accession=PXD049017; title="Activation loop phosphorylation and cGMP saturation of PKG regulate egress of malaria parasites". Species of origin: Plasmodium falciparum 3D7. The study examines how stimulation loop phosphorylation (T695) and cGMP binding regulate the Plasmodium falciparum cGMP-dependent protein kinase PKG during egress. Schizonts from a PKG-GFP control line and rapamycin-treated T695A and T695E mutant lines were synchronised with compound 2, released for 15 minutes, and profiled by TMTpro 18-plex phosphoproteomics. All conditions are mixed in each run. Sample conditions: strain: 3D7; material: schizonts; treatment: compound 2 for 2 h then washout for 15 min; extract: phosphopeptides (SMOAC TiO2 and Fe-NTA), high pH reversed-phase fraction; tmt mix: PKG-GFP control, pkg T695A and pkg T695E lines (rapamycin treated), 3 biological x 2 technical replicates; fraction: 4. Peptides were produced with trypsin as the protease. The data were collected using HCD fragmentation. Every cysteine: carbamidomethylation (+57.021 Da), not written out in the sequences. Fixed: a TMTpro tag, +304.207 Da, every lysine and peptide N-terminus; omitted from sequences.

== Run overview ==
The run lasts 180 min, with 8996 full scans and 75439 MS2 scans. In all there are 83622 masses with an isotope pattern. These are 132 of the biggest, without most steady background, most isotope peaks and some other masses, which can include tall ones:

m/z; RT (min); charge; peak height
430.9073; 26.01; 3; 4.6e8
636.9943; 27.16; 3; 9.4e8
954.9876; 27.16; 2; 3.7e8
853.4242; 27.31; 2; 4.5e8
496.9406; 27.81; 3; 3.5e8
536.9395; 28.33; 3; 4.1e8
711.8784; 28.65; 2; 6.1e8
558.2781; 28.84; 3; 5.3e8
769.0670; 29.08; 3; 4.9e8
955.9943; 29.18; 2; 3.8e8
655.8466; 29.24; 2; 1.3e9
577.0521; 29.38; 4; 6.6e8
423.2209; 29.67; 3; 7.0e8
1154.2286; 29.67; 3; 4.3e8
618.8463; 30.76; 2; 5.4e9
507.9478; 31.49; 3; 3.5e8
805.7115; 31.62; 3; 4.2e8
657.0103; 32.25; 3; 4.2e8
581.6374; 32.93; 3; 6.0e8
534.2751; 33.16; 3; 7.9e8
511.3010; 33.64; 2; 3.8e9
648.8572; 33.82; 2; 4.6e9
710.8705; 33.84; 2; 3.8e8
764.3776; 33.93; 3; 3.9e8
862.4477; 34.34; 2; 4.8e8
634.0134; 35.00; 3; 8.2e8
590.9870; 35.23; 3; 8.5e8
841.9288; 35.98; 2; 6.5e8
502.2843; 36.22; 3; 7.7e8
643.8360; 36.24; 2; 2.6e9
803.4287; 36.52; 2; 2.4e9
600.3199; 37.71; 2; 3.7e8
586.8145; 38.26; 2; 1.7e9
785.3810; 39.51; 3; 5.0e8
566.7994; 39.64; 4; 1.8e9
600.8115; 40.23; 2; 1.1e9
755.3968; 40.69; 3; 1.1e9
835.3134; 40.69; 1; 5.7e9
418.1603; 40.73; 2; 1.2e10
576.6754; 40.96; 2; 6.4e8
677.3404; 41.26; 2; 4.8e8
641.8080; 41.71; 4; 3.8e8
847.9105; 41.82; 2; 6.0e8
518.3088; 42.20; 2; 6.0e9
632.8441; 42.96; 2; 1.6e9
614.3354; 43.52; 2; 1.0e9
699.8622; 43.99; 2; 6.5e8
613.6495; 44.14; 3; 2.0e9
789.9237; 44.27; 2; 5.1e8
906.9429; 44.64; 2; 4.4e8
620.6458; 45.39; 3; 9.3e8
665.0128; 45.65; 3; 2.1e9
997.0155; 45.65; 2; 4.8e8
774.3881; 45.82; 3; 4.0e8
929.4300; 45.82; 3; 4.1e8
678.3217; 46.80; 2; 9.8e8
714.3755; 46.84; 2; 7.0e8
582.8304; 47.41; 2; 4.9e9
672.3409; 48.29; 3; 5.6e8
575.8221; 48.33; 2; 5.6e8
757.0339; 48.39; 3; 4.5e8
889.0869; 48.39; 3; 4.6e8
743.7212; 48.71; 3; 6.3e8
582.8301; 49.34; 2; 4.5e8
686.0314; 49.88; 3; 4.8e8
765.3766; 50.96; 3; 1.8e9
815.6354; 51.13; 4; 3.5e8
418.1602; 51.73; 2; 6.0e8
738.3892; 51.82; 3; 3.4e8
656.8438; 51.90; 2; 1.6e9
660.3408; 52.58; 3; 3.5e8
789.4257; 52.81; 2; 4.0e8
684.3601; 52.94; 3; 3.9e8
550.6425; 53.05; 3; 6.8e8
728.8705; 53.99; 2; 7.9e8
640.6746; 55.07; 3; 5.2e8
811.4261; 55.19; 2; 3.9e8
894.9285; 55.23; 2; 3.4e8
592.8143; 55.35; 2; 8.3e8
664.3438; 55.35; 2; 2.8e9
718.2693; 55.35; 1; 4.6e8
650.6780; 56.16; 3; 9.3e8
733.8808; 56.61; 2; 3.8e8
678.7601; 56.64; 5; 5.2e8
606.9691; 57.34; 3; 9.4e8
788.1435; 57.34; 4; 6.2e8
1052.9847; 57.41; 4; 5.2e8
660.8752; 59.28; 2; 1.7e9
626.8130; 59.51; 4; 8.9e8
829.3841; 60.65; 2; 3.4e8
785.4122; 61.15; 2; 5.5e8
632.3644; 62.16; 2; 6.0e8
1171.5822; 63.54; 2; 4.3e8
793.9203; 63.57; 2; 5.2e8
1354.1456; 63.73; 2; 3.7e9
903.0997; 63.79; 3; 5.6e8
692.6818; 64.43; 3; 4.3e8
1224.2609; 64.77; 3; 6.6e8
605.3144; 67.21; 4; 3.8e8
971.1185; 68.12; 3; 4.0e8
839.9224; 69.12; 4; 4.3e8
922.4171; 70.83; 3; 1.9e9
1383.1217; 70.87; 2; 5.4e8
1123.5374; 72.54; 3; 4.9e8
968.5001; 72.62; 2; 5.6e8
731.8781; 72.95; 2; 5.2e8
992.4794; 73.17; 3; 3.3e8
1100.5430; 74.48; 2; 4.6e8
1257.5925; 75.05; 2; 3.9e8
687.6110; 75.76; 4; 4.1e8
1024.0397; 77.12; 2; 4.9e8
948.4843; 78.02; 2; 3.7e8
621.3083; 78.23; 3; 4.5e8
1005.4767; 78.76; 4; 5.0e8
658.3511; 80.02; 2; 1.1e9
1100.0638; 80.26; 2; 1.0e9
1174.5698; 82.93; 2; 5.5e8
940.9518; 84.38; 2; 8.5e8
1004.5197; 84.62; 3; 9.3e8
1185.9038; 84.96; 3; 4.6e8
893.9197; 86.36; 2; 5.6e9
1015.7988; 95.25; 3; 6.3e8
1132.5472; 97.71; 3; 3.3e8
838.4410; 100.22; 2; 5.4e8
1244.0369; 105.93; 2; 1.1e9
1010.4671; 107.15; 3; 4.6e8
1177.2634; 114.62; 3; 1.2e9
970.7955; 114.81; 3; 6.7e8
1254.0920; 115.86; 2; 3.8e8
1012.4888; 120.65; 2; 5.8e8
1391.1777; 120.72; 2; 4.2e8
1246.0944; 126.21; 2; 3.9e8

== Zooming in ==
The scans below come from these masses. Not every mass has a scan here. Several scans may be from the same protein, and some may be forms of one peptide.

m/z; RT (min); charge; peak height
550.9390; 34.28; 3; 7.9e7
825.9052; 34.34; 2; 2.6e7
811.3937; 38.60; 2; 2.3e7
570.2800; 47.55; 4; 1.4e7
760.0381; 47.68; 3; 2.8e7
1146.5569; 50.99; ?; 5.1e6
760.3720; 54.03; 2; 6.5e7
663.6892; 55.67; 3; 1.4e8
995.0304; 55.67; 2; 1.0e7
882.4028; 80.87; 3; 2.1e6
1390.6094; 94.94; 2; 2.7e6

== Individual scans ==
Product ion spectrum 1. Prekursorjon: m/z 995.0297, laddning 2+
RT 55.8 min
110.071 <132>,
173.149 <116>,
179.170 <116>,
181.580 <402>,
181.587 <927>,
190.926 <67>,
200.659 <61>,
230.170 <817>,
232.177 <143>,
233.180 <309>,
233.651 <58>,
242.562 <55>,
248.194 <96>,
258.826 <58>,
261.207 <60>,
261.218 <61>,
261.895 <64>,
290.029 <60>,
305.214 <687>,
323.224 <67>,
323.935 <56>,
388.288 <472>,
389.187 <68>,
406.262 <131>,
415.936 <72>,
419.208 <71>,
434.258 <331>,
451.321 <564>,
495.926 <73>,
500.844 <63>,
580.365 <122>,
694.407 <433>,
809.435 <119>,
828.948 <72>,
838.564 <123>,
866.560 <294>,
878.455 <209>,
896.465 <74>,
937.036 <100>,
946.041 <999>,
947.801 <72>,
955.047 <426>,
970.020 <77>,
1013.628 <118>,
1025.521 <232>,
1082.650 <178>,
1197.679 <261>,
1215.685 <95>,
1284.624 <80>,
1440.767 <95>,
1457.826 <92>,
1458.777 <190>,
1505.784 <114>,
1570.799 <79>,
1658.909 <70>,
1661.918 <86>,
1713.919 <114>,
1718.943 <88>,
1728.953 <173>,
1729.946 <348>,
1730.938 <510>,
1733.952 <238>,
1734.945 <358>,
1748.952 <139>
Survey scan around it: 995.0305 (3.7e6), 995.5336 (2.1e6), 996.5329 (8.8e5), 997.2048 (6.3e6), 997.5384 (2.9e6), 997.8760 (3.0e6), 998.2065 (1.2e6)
Peptide: EKFS[+79.9663]DNEK
Estimated confidence: near certain
Other contenders: none close
Protein: Ubiquitin carboxyl-terminal hydrolase 1, putative (PF3D7_0104300, Q8I296)
Fragment assignments:
cleaved tag	305.214
a1	406.262
b1	434.258
y1	451.321
y2	580.365
y3	694.407
y4	809.435
a2	838.564
b2	866.560
y5-98	878.455
p-98^2	946.041
b3	1013.628
y6-98	1025.521
b4-98	1082.650
b5-98	1197.679
b7-98	1440.767
y7-98	1457.826

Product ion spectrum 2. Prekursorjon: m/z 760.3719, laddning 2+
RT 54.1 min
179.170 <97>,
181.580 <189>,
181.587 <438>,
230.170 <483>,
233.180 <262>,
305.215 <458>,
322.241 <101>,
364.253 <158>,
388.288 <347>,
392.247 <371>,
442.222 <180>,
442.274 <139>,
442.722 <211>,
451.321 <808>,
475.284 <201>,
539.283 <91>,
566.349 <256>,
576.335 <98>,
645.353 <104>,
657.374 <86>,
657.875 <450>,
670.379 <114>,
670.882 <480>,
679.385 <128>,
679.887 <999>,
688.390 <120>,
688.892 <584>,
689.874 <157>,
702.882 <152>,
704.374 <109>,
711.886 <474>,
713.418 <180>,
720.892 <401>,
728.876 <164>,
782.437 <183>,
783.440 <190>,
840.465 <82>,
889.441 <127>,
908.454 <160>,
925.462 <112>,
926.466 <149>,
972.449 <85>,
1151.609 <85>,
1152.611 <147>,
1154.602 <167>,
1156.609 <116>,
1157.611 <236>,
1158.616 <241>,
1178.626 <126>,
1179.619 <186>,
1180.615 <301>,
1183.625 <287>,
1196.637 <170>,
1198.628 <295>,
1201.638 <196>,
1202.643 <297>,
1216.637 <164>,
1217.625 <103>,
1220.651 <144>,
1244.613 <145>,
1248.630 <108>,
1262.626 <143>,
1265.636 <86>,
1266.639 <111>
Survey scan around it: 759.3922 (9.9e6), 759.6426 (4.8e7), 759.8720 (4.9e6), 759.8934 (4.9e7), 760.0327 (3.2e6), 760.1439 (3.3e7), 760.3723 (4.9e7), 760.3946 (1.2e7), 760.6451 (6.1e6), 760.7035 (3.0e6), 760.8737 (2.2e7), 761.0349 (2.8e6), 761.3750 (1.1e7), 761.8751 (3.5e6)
Peptide: SM[+15.9949]TS[+79.9663]FDK
Estimated confidence: very likely
Other contenders: SM[+15.9949]T[+79.9663]SFDK (long shot)
Positional isomers that this scan does not fully resolve.
Protein: Ubiquitin carboxyl-terminal hydrolase 1, putative (PF3D7_0104300, Q8I296)
Fragment assignments (first sequence):
cleaved tag	305.215
a1	364.253
b1	392.247
y1	451.321
b2-64	475.284
b2	539.283
y2	566.349
b3-64	576.335
y3	713.418
y4-98	782.437

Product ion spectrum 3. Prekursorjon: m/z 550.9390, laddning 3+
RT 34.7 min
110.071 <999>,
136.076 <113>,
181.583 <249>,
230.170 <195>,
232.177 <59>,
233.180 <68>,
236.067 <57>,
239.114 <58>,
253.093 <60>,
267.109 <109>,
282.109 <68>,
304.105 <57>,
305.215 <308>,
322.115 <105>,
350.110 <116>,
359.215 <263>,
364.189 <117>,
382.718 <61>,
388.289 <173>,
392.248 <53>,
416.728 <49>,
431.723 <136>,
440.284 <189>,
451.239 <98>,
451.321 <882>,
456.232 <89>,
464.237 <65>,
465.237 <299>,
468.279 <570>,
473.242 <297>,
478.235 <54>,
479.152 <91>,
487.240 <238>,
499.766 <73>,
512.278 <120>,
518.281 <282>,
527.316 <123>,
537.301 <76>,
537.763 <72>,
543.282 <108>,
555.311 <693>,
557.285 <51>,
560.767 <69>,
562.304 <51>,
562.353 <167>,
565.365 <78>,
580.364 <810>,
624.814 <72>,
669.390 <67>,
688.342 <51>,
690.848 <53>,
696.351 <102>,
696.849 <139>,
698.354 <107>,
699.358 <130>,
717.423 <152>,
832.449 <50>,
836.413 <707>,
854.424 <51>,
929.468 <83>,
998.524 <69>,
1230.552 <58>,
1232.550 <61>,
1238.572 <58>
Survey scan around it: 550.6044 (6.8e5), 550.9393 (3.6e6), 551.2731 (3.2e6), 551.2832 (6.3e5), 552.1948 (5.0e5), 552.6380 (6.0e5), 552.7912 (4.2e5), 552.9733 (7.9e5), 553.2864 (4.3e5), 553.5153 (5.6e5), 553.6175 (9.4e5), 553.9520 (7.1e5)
Peptide: YSPS[+79.9663]DHEK
Estimated confidence: near certain
Other contenders: none close
Protein: Ubiquitin carboxyl-terminal hydrolase 1, putative (PF3D7_0104300, Q8I296)
Fragment assignments:
imm H	110.071
imm Y	136.076
internal HE-28	239.114
internal DH	253.093
internal HE	267.109
cleaved tag	305.215
y3^2	359.215
y4^2	416.728
a1	440.284
y5-98^2	451.239
y1	451.321
b1	468.279
b6-98^2	487.240
y6-98^2	499.766
p-98^3	518.281
a2	527.316
b2-18	537.301
y7-98^2	543.282
b2	555.311
y2-18	562.353
y2	580.364
y3	717.423
y4	832.449
b5-98	836.413
y6-98	998.524

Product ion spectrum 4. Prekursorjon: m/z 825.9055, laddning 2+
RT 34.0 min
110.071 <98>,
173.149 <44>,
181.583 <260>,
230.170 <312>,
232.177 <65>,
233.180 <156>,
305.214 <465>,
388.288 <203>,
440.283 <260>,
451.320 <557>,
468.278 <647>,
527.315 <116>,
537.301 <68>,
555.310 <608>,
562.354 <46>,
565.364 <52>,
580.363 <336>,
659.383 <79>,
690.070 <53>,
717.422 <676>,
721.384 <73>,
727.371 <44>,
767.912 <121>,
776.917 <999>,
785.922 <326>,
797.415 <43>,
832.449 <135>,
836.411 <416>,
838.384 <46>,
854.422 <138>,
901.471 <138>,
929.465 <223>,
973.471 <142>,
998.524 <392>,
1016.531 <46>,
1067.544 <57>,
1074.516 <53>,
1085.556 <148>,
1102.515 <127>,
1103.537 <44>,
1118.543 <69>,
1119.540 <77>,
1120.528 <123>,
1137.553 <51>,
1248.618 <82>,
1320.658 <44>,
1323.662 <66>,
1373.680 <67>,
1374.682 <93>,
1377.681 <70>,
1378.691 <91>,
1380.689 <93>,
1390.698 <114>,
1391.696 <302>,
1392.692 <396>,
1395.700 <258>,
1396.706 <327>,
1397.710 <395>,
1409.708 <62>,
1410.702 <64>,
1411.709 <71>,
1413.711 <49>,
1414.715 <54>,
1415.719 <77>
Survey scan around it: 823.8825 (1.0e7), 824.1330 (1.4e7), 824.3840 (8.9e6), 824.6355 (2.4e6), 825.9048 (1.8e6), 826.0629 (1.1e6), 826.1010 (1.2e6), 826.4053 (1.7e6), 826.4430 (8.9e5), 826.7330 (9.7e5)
The same neutral mass as scan 3, at another charge. Shared peaks include scan 3's b1, b2, y1, y2, y3 and y4.
Peptide: YSPS[+79.9663]DHEK
Estimated confidence: near certain
Other contenders: none close
Protein: Ubiquitin carboxyl-terminal hydrolase 1, putative (PF3D7_0104300, Q8I296)
Fragment assignments:
imm H	110.071
cleaved tag	305.214
a1	440.283
y1	451.320
b1	468.278
a2	527.315
b2-18	537.301
b2	555.310
y2-18	562.354
y2	580.363
y3	717.422
b4-98	721.384
p-98^2	776.917
y4	832.449
b5-98	836.411
y5-98	901.471
b6-98	973.471
y6-98	998.524
y7-98	1085.556
b7-98	1102.515

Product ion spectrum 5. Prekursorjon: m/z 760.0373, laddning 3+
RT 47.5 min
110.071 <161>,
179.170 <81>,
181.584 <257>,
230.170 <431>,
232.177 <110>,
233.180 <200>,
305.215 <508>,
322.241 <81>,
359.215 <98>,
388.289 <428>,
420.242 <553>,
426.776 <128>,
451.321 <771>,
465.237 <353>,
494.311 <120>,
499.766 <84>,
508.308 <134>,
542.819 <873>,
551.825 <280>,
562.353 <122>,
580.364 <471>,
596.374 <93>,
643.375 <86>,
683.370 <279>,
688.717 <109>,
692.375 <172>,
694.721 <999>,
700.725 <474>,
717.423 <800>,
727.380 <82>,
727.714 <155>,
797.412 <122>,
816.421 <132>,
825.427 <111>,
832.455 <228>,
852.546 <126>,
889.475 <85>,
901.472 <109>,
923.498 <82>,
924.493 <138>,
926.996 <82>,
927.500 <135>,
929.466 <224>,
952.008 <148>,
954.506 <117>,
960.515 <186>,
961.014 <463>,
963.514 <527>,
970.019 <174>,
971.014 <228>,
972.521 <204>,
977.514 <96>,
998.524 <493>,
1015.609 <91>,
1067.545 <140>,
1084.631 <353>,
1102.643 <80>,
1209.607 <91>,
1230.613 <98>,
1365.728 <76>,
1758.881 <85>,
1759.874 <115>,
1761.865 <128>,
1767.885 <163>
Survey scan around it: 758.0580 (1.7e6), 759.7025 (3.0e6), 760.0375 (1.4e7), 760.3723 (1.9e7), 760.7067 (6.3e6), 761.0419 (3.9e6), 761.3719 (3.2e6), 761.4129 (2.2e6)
Against scan 4, this peptide measures about 627.29 Da heavier. The peaks in common include that scan's y1, y2, y3 and y4.
Peptide: DKYS[+79.9663]PS[+79.9663]DHEK
Estimated confidence: near certain
Other contenders: none close
Protein: Ubiquitin carboxyl-terminal hydrolase 1, putative (PF3D7_0104300, Q8I296)
Fragment assignments:
imm H	110.071
cleaved tag	305.215
y3^2	359.215
b1	420.242
b2^2	426.776
y1	451.321
y6-98^2	499.766
b3^2	508.308
b4-98^2	542.819
y2-18	562.353
y2	580.364
y3	717.423
p-98^3	727.380
p-98^3+i	727.714
y4	832.455
b2	852.546
y5-98	901.472
y6-98	998.524
b3	1015.609
b4-98	1084.631

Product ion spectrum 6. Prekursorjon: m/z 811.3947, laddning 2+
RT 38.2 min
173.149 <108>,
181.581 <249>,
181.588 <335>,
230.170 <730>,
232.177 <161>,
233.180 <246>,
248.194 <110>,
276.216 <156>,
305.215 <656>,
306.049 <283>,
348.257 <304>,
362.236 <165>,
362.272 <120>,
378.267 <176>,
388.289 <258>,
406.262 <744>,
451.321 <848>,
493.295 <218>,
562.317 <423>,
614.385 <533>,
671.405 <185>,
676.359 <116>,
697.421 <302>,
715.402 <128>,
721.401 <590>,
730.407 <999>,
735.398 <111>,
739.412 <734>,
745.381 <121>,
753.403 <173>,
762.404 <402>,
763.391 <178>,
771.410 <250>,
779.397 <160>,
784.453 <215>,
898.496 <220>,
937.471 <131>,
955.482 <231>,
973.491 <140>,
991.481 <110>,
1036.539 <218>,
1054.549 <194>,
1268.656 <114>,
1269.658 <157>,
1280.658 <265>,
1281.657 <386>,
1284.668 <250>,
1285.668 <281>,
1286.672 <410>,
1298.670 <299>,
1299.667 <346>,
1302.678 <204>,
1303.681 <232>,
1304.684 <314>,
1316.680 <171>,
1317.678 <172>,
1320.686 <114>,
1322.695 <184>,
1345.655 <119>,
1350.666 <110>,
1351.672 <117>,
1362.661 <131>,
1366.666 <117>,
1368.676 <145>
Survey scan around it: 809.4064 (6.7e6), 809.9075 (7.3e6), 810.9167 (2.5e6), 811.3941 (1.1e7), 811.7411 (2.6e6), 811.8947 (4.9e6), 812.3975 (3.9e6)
Peptide: TSS[+79.9663]NSM[+15.9949]YK
Estimated confidence: likely
Other contenders: TSSNS[+79.9663]M[+15.9949]YK (long shot)
Positional isomers that this scan does not fully resolve.
Protein: Ubiquitin carboxyl-terminal hydrolase 1, putative (PF3D7_0104300, Q8I296)
Fragment assignments (first sequence):
cleaved tag	305.215
a1	378.267
b1	406.262
y1	451.321
b2	493.295
b3-98	562.317
y2	614.385
b4-98	676.359
y3-64	697.421
p-98^2	762.404
b5-98	763.391
p-64^2	779.397
y4-64	784.453
y5-64	898.496

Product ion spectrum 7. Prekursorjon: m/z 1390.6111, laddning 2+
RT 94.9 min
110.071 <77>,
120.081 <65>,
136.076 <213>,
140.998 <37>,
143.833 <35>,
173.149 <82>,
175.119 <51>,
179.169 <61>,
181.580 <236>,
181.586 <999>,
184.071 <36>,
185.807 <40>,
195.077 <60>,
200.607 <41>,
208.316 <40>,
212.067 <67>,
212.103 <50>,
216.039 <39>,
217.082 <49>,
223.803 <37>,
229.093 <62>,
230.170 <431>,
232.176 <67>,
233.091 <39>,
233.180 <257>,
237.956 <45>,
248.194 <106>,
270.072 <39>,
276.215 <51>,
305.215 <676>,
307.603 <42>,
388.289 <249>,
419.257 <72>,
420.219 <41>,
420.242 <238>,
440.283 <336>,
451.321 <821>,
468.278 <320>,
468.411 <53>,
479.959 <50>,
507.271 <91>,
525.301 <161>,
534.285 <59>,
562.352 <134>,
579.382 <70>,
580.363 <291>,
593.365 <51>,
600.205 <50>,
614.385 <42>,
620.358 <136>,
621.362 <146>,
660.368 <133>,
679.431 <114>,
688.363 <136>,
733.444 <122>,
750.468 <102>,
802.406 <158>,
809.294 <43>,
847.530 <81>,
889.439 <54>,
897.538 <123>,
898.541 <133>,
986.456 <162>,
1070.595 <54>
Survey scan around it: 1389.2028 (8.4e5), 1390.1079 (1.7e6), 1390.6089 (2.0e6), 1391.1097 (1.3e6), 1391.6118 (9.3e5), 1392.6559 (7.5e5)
Peptide: YGYNSDYM[+15.9949]NDS[+79.9663]GDFAVEK selected as M+1
Estimated confidence: toss-up
Other contenders: YGYNSDY[+79.9663]M[+15.9949]NDSGDFAVEK selected as M+1 (long shot); YGYNS[+79.9663]DYM[+15.9949]NDSGDFAVEK selected as M+1 (long shot)
Positional isomers that this scan does not fully resolve.
Protein: Ubiquitin carboxyl-terminal hydrolase 1, putative (PF3D7_0104300, Q8I296)
Fragment assignments (first sequence):
imm F	120.081
imm Y	136.076
cleaved tag	305.215
a1	440.283
y1	451.321
b1	468.278
b2	525.301
y2-18	562.352
y2	580.363
a3	660.368
y3	679.431
b3	688.363
y4-17	733.444
y4	750.468
b4	802.406
b5	889.439
y5	897.538
y5+i	898.541
b6-18	986.456

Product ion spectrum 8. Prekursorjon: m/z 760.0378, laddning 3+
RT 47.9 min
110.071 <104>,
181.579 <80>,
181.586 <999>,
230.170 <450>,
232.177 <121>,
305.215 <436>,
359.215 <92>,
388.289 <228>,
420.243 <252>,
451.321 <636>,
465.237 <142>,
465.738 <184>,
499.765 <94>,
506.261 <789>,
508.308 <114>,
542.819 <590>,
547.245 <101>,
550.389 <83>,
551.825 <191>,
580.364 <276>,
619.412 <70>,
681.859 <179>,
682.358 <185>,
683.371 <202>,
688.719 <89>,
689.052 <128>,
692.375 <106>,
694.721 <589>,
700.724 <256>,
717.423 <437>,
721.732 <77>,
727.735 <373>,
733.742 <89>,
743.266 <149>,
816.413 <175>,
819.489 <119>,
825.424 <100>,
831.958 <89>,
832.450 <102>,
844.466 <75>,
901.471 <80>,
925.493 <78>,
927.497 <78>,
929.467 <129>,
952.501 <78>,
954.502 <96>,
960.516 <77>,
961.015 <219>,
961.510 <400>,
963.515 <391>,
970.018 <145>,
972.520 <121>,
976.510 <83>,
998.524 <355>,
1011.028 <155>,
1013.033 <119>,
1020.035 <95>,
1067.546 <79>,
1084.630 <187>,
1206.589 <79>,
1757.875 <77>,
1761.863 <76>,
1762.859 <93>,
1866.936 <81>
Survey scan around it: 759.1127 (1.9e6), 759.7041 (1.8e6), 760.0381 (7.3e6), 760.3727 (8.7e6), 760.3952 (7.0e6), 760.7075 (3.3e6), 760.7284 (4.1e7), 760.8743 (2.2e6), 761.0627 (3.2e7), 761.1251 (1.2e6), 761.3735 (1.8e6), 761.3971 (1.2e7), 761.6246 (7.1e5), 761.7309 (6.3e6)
The same precursor as scan 5 and at about the same time. Recurring here: that scan's b1, b3^2, y1, y2, y3, y3^2 and y4.
Peptide: DKYS[+79.9663]PS[+79.9663]DHEK
Estimated confidence: near certain
Other contenders: none close
Protein: Ubiquitin carboxyl-terminal hydrolase 1, putative (PF3D7_0104300, Q8I296)
Fragment assignments:
imm H	110.071
cleaved tag	305.215
y3^2	359.215
b1	420.243
y1	451.321
y6-98^2	499.765
b3^2	508.308
b4-98^2	542.819
y2	580.364
y3	717.423
y4	832.450
y5-98	901.471
y6-98	998.524
b4-98	1084.630

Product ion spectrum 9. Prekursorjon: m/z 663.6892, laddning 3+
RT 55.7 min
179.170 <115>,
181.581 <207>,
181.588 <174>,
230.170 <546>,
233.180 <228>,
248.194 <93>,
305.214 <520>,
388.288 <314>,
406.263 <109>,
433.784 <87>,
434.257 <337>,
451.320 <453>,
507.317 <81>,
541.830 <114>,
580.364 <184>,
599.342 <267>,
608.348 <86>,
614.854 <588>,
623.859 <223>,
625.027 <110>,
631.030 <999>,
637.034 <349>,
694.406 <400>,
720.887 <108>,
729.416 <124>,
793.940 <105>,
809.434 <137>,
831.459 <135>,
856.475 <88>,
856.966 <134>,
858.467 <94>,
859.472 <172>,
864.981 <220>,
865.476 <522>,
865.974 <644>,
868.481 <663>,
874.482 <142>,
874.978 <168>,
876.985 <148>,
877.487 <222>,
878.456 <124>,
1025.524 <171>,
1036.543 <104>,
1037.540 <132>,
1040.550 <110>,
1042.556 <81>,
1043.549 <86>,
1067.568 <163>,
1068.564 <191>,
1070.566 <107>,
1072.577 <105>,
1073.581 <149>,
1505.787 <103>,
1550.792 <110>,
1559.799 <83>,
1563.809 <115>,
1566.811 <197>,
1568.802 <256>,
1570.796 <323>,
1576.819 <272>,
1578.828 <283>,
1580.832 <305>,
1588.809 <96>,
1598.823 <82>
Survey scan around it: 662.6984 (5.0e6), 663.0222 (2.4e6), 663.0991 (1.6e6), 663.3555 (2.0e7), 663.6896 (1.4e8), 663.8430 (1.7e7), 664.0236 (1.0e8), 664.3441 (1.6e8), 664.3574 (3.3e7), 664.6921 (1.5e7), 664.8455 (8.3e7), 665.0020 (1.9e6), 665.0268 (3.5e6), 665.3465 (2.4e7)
The same neutral mass as scan 1, at another charge and at about the same time. The peaks in common include that scan's b1, y1, y2, y3 and y4.
Peptide: EKFS[+79.9663]DNEK
Estimated confidence: near certain
Other contenders: none close
Protein: Ubiquitin carboxyl-terminal hydrolase 1, putative (PF3D7_0104300, Q8I296)
Fragment assignments:
cleaved tag	305.214
a1	406.263
b2^2	433.784
b1	434.257
y1	451.320
b3^2	507.317
b4-98^2	541.830
y2	580.364
b5-98^2	599.342
p-98^3	631.030
y3	694.406
b7-98^2	720.887
y7-98^2	729.416
y4	809.434
y5-98	878.456
y6-98	1025.524

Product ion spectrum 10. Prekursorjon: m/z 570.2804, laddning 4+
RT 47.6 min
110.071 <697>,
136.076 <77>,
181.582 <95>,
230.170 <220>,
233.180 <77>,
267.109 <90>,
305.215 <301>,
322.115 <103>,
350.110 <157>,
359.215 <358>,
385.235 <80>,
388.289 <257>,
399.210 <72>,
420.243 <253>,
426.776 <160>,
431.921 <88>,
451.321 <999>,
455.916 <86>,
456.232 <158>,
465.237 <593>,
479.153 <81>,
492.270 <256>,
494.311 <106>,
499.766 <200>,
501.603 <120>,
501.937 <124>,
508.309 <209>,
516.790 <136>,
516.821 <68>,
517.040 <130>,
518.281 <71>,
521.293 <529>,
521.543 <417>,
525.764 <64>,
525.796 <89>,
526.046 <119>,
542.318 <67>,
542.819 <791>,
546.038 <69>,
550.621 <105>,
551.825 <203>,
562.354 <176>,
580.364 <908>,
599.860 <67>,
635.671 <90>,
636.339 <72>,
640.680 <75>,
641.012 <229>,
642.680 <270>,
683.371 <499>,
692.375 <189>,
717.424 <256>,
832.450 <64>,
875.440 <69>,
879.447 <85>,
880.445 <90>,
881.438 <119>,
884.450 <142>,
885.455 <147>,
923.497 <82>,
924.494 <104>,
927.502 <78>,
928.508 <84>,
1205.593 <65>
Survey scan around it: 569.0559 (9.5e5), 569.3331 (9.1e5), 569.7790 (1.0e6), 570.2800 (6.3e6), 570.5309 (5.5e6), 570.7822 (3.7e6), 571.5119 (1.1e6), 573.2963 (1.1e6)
Same neutral mass as scan 8, at another charge and at about the same time. The peaks in common include that scan's b1, b3^2, y1, y2, y3, y3^2 and y4.
Peptide: DKYS[+79.9663]PS[+79.9663]DHEK
Estimated confidence: near certain
Other contenders: none close
Protein: Ubiquitin carboxyl-terminal hydrolase 1, putative (PF3D7_0104300, Q8I296)
Fragment assignments:
imm H	110.071
imm Y	136.076
internal HE	267.109
cleaved tag	305.215
y3^2	359.215
b1	420.243
b2^2	426.776
y1	451.321
y6-98^2	499.766
b3^2	508.309
b4-98^2	542.819
y2-18	562.354
y2	580.364
y3	717.424
y4	832.450

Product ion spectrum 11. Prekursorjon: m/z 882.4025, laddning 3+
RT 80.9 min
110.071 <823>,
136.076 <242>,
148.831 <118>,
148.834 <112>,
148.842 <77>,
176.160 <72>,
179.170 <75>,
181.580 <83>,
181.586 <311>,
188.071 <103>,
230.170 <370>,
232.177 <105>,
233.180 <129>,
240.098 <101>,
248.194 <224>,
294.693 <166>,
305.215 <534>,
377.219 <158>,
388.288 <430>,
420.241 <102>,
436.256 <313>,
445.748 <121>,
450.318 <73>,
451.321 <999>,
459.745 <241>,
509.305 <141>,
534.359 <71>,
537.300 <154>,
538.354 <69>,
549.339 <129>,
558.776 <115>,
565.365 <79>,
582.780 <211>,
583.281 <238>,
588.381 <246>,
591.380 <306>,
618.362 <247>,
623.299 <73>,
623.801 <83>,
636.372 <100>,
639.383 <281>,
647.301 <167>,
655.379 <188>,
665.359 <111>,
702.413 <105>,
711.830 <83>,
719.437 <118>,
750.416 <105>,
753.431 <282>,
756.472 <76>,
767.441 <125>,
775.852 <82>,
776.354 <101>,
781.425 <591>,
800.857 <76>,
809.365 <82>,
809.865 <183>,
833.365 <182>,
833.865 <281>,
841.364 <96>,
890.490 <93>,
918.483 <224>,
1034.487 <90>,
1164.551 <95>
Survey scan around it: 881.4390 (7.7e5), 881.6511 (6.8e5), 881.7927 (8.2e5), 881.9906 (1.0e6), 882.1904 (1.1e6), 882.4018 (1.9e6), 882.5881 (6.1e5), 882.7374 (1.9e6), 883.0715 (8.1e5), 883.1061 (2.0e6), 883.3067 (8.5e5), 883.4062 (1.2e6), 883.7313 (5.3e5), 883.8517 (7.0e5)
Peptide: MLS[+79.9663]YHM[+15.9949]DEQEDVQGMK
Estimated confidence: near certain
Other contenders: none close
Protein: Ubiquitin carboxyl-terminal hydrolase 1, putative (PF3D7_0104300, Q8I296)
Fragment assignments:
imm H	110.071
imm Y	136.076
cleaved tag	305.215
b1	436.256
y1	451.321
b5-98^2	459.745
b2	549.339
b3-98	618.362
y3	639.383
y4-17	750.416
y4	767.441
b4-98	781.425
b11-98^2	841.364
b5-98	918.483

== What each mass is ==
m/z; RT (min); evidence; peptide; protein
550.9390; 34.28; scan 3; YSPS[+79.9663]DHEK; Ubiquitin carboxyl-terminal hydrolase 1, putative (Q8I296)
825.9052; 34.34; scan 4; YSPS[+79.9663]DHEK; Ubiquitin carboxyl-terminal hydrolase 1, putative (Q8I296)
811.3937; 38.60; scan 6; TSS[+79.9663]NSM[+15.9949]YK (site uncertain); Ubiquitin carboxyl-terminal hydrolase 1, putative (Q8I296)
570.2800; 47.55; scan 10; DKYS[+79.9663]PS[+79.9663]DHEK; Ubiquitin carboxyl-terminal hydrolase 1, putative (Q8I296)
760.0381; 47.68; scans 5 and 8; DKYS[+79.9663]PS[+79.9663]DHEK; Ubiquitin carboxyl-terminal hydrolase 1, putative (Q8I296)
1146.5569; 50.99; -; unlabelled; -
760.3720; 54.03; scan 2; SM[+15.9949]TS[+79.9663]FDK (site uncertain); Ubiquitin carboxyl-terminal hydrolase 1, putative (Q8I296)
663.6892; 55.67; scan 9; EKFS[+79.9663]DNEK; Ubiquitin carboxyl-terminal hydrolase 1, putative (Q8I296)
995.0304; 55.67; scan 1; EKFS[+79.9663]DNEK; Ubiquitin carboxyl-terminal hydrolase 1, putative (Q8I296)
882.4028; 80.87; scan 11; MLS[+79.9663]YHM[+15.9949]DEQEDVQGMK; Ubiquitin carboxyl-terminal hydrolase 1, putative (Q8I296)
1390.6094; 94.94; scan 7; YGYNSDYM[+15.9949]NDS[+79.9663]GDFAVEK selected as M+1 (site uncertain); Ubiquitin carboxyl-terminal hydrolase 1, putative (Q8I296)

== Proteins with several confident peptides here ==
- Scans 1, 2, 3, 4, 5, 6, 7, 8, 9, 10 and 11: 7 peptides of Ubiquitin carboxyl-terminal hydrolase 1, putative (PF3D7_0104300, Q8I296). These scans cover residues 578-585, 728-743, 1100-1109, 1194-1201, 1235-1241 and 1270-1287 of its 3499 residues.